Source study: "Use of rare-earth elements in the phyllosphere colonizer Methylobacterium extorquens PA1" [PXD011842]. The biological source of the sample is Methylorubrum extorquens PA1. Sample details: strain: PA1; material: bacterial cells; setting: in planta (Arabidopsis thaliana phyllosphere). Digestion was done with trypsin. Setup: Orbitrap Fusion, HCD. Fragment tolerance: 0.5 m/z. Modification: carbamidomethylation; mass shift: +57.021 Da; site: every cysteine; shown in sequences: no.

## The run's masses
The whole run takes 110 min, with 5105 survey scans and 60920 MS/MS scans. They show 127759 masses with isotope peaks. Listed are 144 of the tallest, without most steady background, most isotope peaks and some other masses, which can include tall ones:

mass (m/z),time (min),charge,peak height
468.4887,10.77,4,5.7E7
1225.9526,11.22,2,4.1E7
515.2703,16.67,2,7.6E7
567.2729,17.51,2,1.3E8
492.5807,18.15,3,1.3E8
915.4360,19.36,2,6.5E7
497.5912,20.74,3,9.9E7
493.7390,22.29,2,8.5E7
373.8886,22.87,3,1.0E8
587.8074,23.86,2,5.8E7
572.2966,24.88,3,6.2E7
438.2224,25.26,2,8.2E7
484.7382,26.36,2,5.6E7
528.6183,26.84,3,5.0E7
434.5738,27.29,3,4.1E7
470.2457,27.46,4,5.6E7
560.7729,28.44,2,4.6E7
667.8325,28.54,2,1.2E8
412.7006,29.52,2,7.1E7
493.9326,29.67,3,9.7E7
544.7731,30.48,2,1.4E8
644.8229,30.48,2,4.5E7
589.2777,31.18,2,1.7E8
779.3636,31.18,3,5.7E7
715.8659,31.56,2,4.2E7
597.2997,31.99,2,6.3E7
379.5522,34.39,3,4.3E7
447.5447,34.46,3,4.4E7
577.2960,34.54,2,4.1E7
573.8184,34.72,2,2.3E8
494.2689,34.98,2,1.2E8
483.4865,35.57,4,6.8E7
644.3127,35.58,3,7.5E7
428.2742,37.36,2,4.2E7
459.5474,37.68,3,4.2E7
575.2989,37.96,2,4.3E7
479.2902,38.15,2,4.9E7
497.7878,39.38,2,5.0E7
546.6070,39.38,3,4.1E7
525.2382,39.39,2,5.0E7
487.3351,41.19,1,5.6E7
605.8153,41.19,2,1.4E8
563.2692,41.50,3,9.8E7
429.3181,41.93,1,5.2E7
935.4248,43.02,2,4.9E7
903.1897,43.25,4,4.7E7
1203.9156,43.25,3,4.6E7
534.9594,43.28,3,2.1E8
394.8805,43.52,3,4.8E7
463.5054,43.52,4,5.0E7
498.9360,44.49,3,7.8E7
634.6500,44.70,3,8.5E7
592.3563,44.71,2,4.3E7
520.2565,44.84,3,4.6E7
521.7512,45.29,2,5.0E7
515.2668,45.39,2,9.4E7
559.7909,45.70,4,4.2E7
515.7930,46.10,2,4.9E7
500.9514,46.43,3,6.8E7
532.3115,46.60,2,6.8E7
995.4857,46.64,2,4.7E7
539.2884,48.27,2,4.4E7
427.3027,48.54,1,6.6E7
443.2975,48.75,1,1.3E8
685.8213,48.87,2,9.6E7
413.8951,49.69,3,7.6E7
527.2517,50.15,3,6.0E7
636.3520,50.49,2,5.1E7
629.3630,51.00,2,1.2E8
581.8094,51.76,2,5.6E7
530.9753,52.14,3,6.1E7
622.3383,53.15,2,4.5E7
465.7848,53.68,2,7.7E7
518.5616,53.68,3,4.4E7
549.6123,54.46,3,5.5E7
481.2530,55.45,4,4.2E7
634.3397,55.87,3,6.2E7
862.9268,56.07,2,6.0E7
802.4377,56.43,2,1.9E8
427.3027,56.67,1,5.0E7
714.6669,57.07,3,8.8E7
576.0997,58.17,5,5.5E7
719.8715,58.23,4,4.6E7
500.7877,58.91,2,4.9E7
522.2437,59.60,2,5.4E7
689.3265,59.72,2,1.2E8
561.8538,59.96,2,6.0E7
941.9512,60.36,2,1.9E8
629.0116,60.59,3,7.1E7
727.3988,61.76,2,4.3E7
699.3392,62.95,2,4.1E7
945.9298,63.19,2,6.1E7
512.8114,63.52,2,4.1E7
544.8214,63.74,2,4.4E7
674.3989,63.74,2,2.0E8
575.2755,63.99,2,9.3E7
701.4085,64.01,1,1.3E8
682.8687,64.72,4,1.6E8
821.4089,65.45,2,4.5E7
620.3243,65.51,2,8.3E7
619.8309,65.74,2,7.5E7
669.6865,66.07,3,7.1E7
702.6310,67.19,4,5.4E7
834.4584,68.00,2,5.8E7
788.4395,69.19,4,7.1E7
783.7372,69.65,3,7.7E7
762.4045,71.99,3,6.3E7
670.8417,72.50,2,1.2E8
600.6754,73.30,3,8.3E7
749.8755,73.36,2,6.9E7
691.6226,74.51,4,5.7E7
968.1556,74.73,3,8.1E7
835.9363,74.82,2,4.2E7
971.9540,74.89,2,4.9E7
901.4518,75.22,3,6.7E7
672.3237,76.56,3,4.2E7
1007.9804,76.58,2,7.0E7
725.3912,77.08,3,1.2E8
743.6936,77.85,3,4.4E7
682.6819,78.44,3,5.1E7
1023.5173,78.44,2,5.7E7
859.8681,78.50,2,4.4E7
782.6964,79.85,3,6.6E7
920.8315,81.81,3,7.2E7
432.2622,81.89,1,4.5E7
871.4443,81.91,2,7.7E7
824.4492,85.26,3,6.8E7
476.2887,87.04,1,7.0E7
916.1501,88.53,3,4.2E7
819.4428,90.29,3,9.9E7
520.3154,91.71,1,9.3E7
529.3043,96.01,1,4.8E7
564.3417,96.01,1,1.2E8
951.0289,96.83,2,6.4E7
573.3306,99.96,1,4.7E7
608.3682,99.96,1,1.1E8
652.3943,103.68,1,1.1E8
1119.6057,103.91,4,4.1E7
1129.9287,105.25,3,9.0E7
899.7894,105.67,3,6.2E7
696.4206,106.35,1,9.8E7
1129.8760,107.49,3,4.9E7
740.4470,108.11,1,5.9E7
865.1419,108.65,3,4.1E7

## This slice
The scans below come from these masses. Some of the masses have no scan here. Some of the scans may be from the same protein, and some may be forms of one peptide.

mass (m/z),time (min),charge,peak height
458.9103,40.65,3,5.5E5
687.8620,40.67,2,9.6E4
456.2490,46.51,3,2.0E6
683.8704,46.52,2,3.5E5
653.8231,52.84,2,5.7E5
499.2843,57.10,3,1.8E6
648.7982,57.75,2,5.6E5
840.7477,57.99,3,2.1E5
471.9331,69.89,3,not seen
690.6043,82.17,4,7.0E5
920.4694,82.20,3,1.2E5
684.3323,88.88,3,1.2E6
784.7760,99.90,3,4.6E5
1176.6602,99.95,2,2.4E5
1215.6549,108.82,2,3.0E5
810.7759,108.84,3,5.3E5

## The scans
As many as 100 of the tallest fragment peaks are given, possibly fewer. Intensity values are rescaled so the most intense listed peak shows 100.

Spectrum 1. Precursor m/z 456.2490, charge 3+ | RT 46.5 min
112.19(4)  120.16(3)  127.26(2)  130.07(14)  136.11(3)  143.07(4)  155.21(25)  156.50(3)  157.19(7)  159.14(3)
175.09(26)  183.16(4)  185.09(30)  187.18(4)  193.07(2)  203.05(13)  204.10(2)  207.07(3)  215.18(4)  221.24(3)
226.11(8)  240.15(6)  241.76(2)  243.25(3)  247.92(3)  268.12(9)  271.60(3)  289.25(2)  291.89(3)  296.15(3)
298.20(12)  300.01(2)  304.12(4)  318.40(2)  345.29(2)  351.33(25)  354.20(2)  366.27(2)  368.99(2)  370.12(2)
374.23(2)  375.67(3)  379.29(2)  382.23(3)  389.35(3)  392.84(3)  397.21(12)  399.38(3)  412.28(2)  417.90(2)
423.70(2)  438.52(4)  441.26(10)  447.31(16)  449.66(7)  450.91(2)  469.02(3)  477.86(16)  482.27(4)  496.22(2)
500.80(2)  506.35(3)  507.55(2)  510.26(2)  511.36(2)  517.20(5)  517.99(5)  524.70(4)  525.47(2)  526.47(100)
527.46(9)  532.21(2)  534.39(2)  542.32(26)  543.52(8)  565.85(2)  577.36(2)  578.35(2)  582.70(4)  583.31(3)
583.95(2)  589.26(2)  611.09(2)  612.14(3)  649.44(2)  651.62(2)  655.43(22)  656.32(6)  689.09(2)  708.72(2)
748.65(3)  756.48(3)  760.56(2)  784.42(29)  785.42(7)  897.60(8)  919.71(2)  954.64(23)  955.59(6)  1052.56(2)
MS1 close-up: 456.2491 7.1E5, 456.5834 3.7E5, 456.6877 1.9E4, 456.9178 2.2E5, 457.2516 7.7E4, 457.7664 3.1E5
Ranking:
- TTLPGIELTHER - very high
Protein: Adenine deaminase (ade, B7KX34, Methylorubrum extorquens)
Matched peaks: 157.19 -> y1-H2O+; 175.09 -> y1+; 185.09 -> b2-H2O+; 203.05 -> b2+; 298.20 -> b3-H2O+; 304.12 -> y2+; 351.33 -> y9+++; 392.84 -> y6++; 441.26 -> y3+; 477.86 -> y8++; 526.47 -> y9++; 542.32 -> y4+; 543.52 -> y4+ 13C; 583.31 -> b6+; 655.43 -> y5+; 656.32 -> y5+ 13C; 784.42 -> y6+; 785.42 -> y6+ 13C; 897.60 -> y7+; 954.64 -> y8+; 955.59 -> y8+ 13C

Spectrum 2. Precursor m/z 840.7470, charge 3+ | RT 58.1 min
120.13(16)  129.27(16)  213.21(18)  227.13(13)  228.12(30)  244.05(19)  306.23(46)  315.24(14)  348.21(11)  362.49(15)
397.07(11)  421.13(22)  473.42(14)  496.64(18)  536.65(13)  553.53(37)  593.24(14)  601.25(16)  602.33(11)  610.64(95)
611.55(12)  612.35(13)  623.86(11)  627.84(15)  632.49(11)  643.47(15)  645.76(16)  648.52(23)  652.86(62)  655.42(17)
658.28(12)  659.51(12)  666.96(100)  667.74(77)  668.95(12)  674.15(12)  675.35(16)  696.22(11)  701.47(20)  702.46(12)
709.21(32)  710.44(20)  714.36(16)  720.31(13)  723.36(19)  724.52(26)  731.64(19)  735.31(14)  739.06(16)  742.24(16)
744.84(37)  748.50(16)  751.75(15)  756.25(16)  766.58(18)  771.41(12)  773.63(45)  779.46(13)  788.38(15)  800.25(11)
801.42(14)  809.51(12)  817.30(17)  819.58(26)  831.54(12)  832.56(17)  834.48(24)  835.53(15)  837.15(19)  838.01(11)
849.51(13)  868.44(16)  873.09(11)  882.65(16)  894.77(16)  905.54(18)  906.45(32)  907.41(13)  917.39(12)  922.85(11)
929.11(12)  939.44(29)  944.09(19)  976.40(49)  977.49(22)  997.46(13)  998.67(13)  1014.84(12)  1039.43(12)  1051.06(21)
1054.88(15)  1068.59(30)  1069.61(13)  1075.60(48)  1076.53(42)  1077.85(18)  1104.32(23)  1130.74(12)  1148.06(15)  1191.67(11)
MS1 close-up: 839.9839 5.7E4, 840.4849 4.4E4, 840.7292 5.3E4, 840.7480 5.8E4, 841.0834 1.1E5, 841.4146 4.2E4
Ranking:
- GAVASSVGHDSHNLIVAGLNEADMR - very high
Protein: Adenine deaminase (ade, B7KX34, Methylorubrum extorquens)
Matched peaks: 228.12 -> b3+; 306.23 -> y2+; 421.13 -> y3+; 553.53 -> b12++; 610.64 -> b13++; 666.96 -> b14++; 723.36 -> b15++; 735.31 -> y6+; 837.15 -> b18++; 905.54 -> y8+; 976.40 -> y9+; 977.49 -> y9+ 13C; 1075.60 -> y10+

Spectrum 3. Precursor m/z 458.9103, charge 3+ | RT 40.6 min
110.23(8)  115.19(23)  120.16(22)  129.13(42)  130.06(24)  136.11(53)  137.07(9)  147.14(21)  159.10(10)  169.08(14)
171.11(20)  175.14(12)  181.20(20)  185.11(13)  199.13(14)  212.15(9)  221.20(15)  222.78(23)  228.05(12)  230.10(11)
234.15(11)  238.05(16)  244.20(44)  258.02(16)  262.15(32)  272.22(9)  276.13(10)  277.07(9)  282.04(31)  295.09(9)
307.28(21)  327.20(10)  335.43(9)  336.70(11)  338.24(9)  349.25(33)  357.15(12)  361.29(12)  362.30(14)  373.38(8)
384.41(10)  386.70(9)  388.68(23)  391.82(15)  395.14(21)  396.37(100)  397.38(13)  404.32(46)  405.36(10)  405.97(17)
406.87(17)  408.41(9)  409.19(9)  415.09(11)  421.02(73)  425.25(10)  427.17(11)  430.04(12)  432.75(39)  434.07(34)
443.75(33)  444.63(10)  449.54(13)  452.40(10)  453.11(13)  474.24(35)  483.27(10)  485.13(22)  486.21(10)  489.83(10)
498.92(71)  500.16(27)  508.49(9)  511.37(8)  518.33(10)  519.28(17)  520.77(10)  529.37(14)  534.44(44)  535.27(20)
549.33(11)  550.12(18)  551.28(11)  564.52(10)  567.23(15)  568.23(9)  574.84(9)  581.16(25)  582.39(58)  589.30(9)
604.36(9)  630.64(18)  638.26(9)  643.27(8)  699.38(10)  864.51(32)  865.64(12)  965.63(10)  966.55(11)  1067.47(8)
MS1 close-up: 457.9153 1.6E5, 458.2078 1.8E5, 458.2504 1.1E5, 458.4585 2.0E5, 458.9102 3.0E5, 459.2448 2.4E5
Ranking:
- GGPPTTPWHSLPK - very high
Protein: Adenine deaminase (ade, B7KX34, Methylorubrum extorquens)
Matched peaks: 110.23 -> immonium H; 115.19 -> b2+; 129.13 -> y1-H2O+; 147.14 -> y1+; 159.10 -> immonium W; 212.15 -> b3+; 244.20 -> y2+; 357.15 -> y3+; 384.41 -> y6++; 421.02 -> y11+++; 432.75 -> y7++; 453.11 -> parent-H2O+++; 483.27 -> y8++; 511.37 -> b6+; 582.39 -> y10++; 864.51 -> y7+; 865.64 -> y7+ 13C; 965.63 -> y8+

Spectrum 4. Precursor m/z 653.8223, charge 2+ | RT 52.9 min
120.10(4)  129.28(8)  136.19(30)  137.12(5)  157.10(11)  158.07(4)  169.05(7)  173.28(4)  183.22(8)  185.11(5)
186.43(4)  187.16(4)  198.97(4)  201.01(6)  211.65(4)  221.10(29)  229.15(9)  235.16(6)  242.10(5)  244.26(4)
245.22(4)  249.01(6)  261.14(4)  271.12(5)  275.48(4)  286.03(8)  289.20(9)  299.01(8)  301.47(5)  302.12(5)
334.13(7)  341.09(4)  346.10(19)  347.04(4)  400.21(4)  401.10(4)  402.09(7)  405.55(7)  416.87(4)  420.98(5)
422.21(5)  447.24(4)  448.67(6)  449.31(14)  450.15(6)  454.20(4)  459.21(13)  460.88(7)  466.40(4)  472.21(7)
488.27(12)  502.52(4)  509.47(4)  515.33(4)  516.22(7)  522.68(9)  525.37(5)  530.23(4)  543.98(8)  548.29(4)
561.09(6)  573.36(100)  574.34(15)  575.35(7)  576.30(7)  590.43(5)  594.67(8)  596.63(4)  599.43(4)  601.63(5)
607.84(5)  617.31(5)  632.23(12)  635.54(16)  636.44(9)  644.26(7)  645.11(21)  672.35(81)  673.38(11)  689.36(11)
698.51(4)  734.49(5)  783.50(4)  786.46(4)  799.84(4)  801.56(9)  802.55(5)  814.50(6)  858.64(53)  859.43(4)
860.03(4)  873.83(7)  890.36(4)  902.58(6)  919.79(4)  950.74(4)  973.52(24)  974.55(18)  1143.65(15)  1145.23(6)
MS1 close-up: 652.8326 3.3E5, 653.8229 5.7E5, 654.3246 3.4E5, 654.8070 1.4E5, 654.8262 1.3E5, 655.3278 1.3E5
Ranking:
- YGLDGEVGGLGGGR - very high
Protein: Adenine deaminase (ade, B7KX34, Methylorubrum extorquens)
Matched peaks: 157.10 -> y1-H2O+; 221.10 -> b2+; 289.20 -> y3+; 334.13 -> b3+; 346.10 -> y4+; 449.31 -> b4+; 450.15 -> b4+ 13C; 459.21 -> y5+; 488.27 -> b5-H2O+; 516.22 -> y6+; 573.36 -> y7+; 574.34 -> y7+ 13C; 617.31 -> b6-H2O+; 635.54 -> b6+; 645.11 -> parent-H2O++; 672.35 -> y8+; 673.38 -> y8+ 13C; 734.49 -> b7+; 783.50 -> y9-H2O+; 801.56 -> y9+; 802.55 -> y9+ 13C; 858.64 -> y10+; 973.52 -> y11+; 974.55 -> y11+ 13C; 1143.65 -> y13+

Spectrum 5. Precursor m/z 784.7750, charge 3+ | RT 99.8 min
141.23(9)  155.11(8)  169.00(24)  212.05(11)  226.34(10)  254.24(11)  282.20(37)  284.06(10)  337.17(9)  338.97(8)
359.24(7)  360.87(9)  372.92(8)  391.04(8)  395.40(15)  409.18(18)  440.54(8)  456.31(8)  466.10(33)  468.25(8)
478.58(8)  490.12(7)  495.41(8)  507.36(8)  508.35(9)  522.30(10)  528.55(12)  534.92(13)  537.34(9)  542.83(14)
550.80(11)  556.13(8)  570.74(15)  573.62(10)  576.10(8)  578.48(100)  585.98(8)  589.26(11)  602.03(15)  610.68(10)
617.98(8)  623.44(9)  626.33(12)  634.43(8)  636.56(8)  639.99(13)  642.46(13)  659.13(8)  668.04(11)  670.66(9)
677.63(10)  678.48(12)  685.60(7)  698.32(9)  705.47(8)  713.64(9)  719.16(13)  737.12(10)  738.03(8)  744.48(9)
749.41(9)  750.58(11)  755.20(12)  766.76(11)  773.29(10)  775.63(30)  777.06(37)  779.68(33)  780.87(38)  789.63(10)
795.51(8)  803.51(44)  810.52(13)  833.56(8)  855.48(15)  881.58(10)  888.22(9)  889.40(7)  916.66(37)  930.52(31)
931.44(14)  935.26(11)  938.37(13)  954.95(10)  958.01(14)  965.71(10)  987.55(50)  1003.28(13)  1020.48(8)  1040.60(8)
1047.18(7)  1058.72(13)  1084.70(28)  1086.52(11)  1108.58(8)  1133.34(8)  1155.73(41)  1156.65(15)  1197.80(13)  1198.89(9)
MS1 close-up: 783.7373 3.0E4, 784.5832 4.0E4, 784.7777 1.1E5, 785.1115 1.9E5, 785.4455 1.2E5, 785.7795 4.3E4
Ranking:
- LPDPVPALIPALPAGPCTVNAIR - very high
Protein: Adenine deaminase (ade, B7KX34, Methylorubrum extorquens)
Matched peaks: 359.24 -> y3+; 456.31 -> y4-NH3+; 466.10 -> y8++; 522.30 -> b5+; 542.83 -> b11++; 578.48 -> y11++; 670.66 -> y13++; 719.16 -> y14++; 775.63 -> y15++; 803.51 -> b8+; 833.56 -> y7+; 930.52 -> y8+; 931.44 -> y8+ 13C; 965.71 -> y19++; 987.55 -> y9+; 1040.60 -> y10-H2O+; 1058.72 -> y10+; 1084.70 -> b11+; 1155.73 -> y11+; 1156.65 -> y11+ 13C; 1197.80 -> b12+; 1198.89 -> b12+ 13C

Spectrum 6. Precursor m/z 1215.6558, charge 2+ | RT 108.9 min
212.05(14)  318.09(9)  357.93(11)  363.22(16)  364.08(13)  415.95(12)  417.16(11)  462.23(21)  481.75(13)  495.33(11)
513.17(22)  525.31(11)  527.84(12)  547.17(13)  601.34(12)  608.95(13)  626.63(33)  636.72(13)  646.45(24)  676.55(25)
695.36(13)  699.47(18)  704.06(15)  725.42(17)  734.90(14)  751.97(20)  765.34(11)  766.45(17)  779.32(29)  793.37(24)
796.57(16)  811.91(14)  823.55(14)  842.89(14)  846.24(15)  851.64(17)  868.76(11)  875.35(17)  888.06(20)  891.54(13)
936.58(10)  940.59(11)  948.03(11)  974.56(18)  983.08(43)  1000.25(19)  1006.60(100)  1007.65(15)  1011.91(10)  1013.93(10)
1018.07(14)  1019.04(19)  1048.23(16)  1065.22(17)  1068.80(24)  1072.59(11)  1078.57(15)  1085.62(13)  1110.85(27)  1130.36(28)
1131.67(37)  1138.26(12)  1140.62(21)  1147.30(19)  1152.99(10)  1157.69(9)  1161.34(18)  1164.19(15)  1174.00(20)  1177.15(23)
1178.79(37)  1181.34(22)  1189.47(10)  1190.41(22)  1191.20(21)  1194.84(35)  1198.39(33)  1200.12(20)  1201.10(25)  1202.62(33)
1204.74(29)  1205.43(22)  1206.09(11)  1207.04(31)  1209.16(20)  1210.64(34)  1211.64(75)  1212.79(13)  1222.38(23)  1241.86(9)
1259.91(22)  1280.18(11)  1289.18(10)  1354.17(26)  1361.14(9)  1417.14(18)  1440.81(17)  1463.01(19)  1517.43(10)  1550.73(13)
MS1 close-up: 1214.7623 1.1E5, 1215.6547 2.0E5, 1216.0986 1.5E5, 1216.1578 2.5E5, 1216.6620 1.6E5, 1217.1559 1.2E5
Ranking:
- AGCSIPYMGFNLIPLAVIPQIR - high
Protein: Adenine deaminase (ade, B7KX34, Methylorubrum extorquens)
Matched peaks: 495.33 -> y4-H2O+; 513.17 -> y4+; 626.63 -> y5+; 725.42 -> y6+; 796.57 -> y7+; 891.54 -> y8-H2O+; 1006.60 -> y9+; 1007.65 -> y9+ 13C; 1198.39 -> b11+; 1207.04 -> parent-H2O++; 1550.73 -> y14+

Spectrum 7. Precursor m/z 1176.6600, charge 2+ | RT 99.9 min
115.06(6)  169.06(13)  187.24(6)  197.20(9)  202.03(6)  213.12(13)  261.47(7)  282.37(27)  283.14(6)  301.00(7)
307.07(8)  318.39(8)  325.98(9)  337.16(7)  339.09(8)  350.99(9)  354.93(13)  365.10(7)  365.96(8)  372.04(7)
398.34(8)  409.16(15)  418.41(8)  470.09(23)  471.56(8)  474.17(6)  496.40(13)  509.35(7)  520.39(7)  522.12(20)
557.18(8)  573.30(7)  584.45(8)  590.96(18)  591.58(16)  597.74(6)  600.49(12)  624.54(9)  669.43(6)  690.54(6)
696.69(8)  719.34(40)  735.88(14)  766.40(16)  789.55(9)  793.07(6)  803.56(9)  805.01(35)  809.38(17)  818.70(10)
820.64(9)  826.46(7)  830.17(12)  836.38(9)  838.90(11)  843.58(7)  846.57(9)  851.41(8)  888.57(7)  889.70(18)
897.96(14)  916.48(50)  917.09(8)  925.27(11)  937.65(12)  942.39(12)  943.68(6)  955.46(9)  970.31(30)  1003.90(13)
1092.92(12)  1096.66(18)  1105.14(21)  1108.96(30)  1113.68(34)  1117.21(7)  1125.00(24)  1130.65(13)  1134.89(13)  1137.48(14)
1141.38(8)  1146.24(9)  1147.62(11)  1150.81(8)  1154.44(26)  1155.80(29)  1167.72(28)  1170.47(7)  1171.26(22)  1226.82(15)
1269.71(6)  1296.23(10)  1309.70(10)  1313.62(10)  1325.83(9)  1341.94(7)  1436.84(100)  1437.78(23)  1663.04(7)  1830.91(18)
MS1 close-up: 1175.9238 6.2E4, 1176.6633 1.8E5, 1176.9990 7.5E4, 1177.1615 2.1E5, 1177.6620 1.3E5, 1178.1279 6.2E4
The same neutral mass as scan 5, in a different charge state and at about the same time. The peaks in common include that scan's b5+, b8+ and y14++.
Ranking:
- LPDPVPALIPALPAGPCTVNAIR - high
Protein: Adenine deaminase (ade, B7KX34, Methylorubrum extorquens)
Matched peaks: 325.98 -> b3+; 522.12 -> b5+; 690.54 -> b7+; 719.34 -> y14++; 803.56 -> b8+; 888.57 -> a9+; 916.48 -> b9+; 970.31 -> y9-NH3+; 1137.48 -> y11-H2O+; 1167.72 -> parent-H2O++; 1436.84 -> y14+; 1437.78 -> y14+ 13C; 1663.04 -> y16+; 1830.91 -> y18+

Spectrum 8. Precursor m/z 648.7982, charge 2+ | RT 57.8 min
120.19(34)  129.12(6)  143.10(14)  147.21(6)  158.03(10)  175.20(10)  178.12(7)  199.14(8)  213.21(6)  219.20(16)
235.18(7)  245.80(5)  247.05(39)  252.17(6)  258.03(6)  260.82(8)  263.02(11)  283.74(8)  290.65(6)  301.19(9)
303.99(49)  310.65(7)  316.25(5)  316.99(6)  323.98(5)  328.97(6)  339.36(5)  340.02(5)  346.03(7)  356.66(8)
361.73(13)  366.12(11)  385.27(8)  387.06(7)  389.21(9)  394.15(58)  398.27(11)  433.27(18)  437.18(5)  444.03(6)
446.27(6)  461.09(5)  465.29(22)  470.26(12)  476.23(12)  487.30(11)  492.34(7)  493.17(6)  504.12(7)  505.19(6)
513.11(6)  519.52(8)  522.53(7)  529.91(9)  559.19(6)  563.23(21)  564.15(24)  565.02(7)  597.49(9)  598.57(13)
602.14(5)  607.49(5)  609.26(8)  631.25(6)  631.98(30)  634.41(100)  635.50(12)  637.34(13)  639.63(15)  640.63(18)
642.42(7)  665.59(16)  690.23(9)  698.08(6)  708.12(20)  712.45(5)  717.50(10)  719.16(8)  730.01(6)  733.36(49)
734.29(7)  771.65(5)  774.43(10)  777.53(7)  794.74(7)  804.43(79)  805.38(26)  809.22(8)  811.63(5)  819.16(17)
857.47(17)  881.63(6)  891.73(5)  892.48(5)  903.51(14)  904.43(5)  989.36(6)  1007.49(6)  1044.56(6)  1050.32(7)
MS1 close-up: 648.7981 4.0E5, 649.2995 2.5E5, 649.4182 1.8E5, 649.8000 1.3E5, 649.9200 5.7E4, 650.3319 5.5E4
Ranking:
- MDFVAVASGDER - very high
Protein: Adenine deaminase (ade, B7KX34, Methylorubrum extorquens)
Matched peaks: 120.19 -> immonium F; 175.20 -> y1+; 219.20 -> a2+; 247.05 -> b2+; 303.99 -> y2+; 366.12 -> a3+; 394.15 -> b3+; 465.29 -> a4+; 476.23 -> y4+; 563.23 -> y5+; 564.15 -> b5+; 565.02 -> b5+ 13C; 634.41 -> y6+; 635.50 -> y6+ 13C; 733.36 -> y7+; 804.43 -> y8+; 805.38 -> y8+ 13C; 903.51 -> y9+; 904.43 -> y9+ 13C

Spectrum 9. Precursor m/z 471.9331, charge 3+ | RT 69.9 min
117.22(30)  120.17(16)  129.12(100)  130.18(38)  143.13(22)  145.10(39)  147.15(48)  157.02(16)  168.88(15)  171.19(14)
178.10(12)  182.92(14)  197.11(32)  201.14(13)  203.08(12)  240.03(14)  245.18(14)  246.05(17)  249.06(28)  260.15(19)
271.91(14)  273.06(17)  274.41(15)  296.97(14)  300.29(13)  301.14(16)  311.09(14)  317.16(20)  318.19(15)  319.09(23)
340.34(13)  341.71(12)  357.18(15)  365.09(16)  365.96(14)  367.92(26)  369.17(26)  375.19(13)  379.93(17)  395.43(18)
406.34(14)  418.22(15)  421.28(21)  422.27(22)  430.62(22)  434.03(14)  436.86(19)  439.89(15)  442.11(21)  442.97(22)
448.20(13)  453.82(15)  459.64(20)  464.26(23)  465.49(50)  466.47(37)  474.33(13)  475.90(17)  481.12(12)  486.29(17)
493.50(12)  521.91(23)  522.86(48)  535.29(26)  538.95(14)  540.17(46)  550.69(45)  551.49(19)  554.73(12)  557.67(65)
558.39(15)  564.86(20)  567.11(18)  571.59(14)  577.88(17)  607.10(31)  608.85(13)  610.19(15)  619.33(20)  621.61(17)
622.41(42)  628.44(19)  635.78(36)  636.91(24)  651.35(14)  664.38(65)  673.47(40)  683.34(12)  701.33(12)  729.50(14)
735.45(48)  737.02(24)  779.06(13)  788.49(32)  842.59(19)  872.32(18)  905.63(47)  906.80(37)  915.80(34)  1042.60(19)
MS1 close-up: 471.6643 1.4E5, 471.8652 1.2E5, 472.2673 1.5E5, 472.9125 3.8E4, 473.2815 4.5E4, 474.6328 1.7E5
Ranking:
- SGGVAHGLLSAFGLK - very high
Protein: Adenine deaminase (ade, B7KX34, Methylorubrum extorquens)
Matched peaks: 117.22 -> a2+; 120.17 -> immonium F; 129.12 -> y1-H2O+; 145.10 -> b2+; 147.15 -> y1+; 260.15 -> y2+; 301.14 -> b4+; 317.16 -> y3+; 340.34 -> b8++; 464.26 -> y4+; 475.90 -> b11++; 521.91 -> y10++; 535.29 -> y5+; 557.67 -> y11++; 577.88 -> b13++; 607.10 -> y12++; 622.41 -> y6+; 635.78 -> y13++; 664.38 -> y14++; 735.45 -> y7+; 905.63 -> y9+; 1042.60 -> y10+

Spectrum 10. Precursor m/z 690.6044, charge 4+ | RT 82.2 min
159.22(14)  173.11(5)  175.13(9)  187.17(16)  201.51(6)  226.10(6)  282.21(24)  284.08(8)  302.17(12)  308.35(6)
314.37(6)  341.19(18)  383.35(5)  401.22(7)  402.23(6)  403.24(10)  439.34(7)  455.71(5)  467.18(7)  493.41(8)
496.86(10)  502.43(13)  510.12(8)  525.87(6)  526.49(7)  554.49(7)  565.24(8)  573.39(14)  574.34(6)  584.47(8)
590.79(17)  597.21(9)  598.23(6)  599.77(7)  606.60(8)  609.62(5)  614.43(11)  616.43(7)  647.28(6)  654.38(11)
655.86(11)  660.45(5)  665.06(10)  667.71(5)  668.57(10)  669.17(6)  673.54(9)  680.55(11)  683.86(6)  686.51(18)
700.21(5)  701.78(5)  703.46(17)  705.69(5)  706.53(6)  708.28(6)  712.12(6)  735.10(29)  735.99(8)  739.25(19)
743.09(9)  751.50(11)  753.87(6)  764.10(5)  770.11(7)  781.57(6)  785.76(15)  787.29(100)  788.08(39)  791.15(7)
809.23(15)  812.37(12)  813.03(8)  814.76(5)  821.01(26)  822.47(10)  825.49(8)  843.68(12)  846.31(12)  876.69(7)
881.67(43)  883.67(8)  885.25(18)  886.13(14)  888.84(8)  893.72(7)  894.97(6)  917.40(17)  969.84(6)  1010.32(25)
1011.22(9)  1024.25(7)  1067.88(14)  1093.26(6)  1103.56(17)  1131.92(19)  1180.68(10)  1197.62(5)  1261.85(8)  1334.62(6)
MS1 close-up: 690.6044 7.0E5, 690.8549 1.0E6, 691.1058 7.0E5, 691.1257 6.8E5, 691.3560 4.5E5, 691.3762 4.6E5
Ranking:
- VSLTPGADWAATLAAHDLCHVAVVER - very high
Protein: Adenine deaminase (ade, B7KX34, Methylorubrum extorquens)
Matched peaks: 159.22 -> immonium W; 175.13 -> y1+; 187.17 -> b2+; 282.21 -> b3-H2O+; 383.35 -> b4-H2O+; 401.22 -> b4+; 403.24 -> y3+; 502.43 -> y4+; 573.39 -> y5+; 574.34 -> y5+ 13C; 654.38 -> y6-H2O+; 686.51 -> parent-H2O++++; 703.46 -> y12++; 739.25 -> y13++; 787.29 -> y22+++; 821.01 -> y23+++; 846.31 -> y15++; 881.67 -> y16++; 917.40 -> y17++; 1010.32 -> y18++; 1067.88 -> y19++; 1131.92 -> y21++; 1197.62 -> y10+; 1334.62 -> y11+

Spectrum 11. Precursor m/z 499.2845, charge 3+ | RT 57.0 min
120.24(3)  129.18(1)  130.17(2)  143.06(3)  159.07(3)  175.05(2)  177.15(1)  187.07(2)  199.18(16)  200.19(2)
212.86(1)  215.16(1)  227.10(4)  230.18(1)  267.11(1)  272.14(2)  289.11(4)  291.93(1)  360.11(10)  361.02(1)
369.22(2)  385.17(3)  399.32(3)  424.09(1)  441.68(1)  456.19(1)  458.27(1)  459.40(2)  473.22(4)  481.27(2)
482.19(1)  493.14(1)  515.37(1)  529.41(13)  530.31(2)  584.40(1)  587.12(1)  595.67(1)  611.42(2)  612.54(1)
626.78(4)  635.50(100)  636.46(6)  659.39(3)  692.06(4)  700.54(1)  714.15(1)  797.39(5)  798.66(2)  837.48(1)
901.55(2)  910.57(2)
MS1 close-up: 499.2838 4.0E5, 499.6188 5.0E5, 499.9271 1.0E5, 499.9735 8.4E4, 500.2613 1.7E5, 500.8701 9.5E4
Ranking:
- ILPDREIWIAGGR - very high
Protein: Adenine deaminase (ade, B7KX34, Methylorubrum extorquens)
Matched peaks: 159.07 -> immonium W; 175.05 -> y1+; 199.18 -> a2+; 227.10 -> b2+; 272.14 -> y3-NH3+; 289.11 -> y3+; 360.11 -> y4+; 361.02 -> y4+ 13C; 473.22 -> y5+; 529.41 -> y9++; 635.50 -> y11++; 659.39 -> y6+; 692.06 -> y12++

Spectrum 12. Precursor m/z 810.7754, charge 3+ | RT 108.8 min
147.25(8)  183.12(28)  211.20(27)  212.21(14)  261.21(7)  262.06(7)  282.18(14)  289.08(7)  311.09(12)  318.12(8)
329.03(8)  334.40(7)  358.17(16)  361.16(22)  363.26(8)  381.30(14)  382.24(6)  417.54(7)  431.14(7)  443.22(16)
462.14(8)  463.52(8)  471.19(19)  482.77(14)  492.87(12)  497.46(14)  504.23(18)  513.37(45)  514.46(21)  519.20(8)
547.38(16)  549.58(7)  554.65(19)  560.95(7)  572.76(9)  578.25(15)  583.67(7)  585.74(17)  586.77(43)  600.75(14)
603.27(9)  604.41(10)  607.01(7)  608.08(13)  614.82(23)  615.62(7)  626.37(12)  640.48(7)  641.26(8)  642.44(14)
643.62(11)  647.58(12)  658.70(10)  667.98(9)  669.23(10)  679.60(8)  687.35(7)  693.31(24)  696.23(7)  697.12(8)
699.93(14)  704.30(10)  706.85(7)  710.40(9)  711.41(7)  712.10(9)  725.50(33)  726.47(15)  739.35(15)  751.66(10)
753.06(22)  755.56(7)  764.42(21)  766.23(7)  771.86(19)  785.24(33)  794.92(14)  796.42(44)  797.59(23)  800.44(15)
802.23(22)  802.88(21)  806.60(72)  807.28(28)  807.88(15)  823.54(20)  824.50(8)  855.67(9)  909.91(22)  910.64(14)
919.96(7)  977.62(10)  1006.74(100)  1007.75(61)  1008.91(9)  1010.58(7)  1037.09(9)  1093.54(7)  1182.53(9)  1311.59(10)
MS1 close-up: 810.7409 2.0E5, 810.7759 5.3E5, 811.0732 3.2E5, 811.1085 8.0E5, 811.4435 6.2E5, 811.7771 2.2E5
The same neutral mass as scan 6, at another charge and at about the same time. The peaks in common include that scan's y4+, y5+, y6+, y7+ and y9+.
Ranking:
- AGCSIPYMGFNLIPLAVIPQIR - high
Protein: Adenine deaminase (ade, B7KX34, Methylorubrum extorquens)
Matched peaks: 261.21 -> a3+; 289.08 -> b3+; 358.17 -> b4-H2O+; 363.26 -> y6++; 471.19 -> b5-H2O+; 513.37 -> y4+; 514.46 -> y4+ 13C; 626.37 -> y5+; 647.58 -> b12-H2O++; 725.50 -> y6+; 726.47 -> y6+ 13C; 796.42 -> y7+; 797.59 -> y7+ 13C; 1006.74 -> y9+; 1007.75 -> y9+ 13C; 1311.59 -> b12+

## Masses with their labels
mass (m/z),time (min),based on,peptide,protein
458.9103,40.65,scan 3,GGPPTTPWHSLPK,ade
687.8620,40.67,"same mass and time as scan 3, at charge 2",GGPPTTPWHSLPK,ade
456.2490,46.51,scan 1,TTLPGIELTHER,ade
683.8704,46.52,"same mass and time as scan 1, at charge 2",TTLPGIELTHER,ade
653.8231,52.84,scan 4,YGLDGEVGGLGGGR,ade
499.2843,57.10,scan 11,ILPDREIWIAGGR,ade
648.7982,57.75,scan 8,MDFVAVASGDER,ade
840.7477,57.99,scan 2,GAVASSVGHDSHNLIVAGLNEADMR,ade
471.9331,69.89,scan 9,SGGVAHGLLSAFGLK,ade
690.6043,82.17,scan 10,VSLTPGADWAATLAAHDLCHVAVVER,ade
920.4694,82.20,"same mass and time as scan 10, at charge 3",VSLTPGADWAATLAAHDLCHVAVVER,ade
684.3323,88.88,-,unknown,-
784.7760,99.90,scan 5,LPDPVPALIPALPAGPCTVNAIR,ade
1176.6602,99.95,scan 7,LPDPVPALIPALPAGPCTVNAIR,ade
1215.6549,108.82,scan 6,AGCSIPYMGFNLIPLAVIPQIR,ade
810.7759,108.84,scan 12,AGCSIPYMGFNLIPLAVIPQIR,ade

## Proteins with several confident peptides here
- Scans 1, 2, 3, 4, 5, 6, 7, 8, 9, 10, 11 and 12: 10 peptides of Adenine deaminase (ade, B7KX34, Methylorubrum extorquens). These scans cover residues 48-60, 191-202, 261-273, 334-347, 400-460, 464-478, 480-504 and 559-580 of its 601 residues.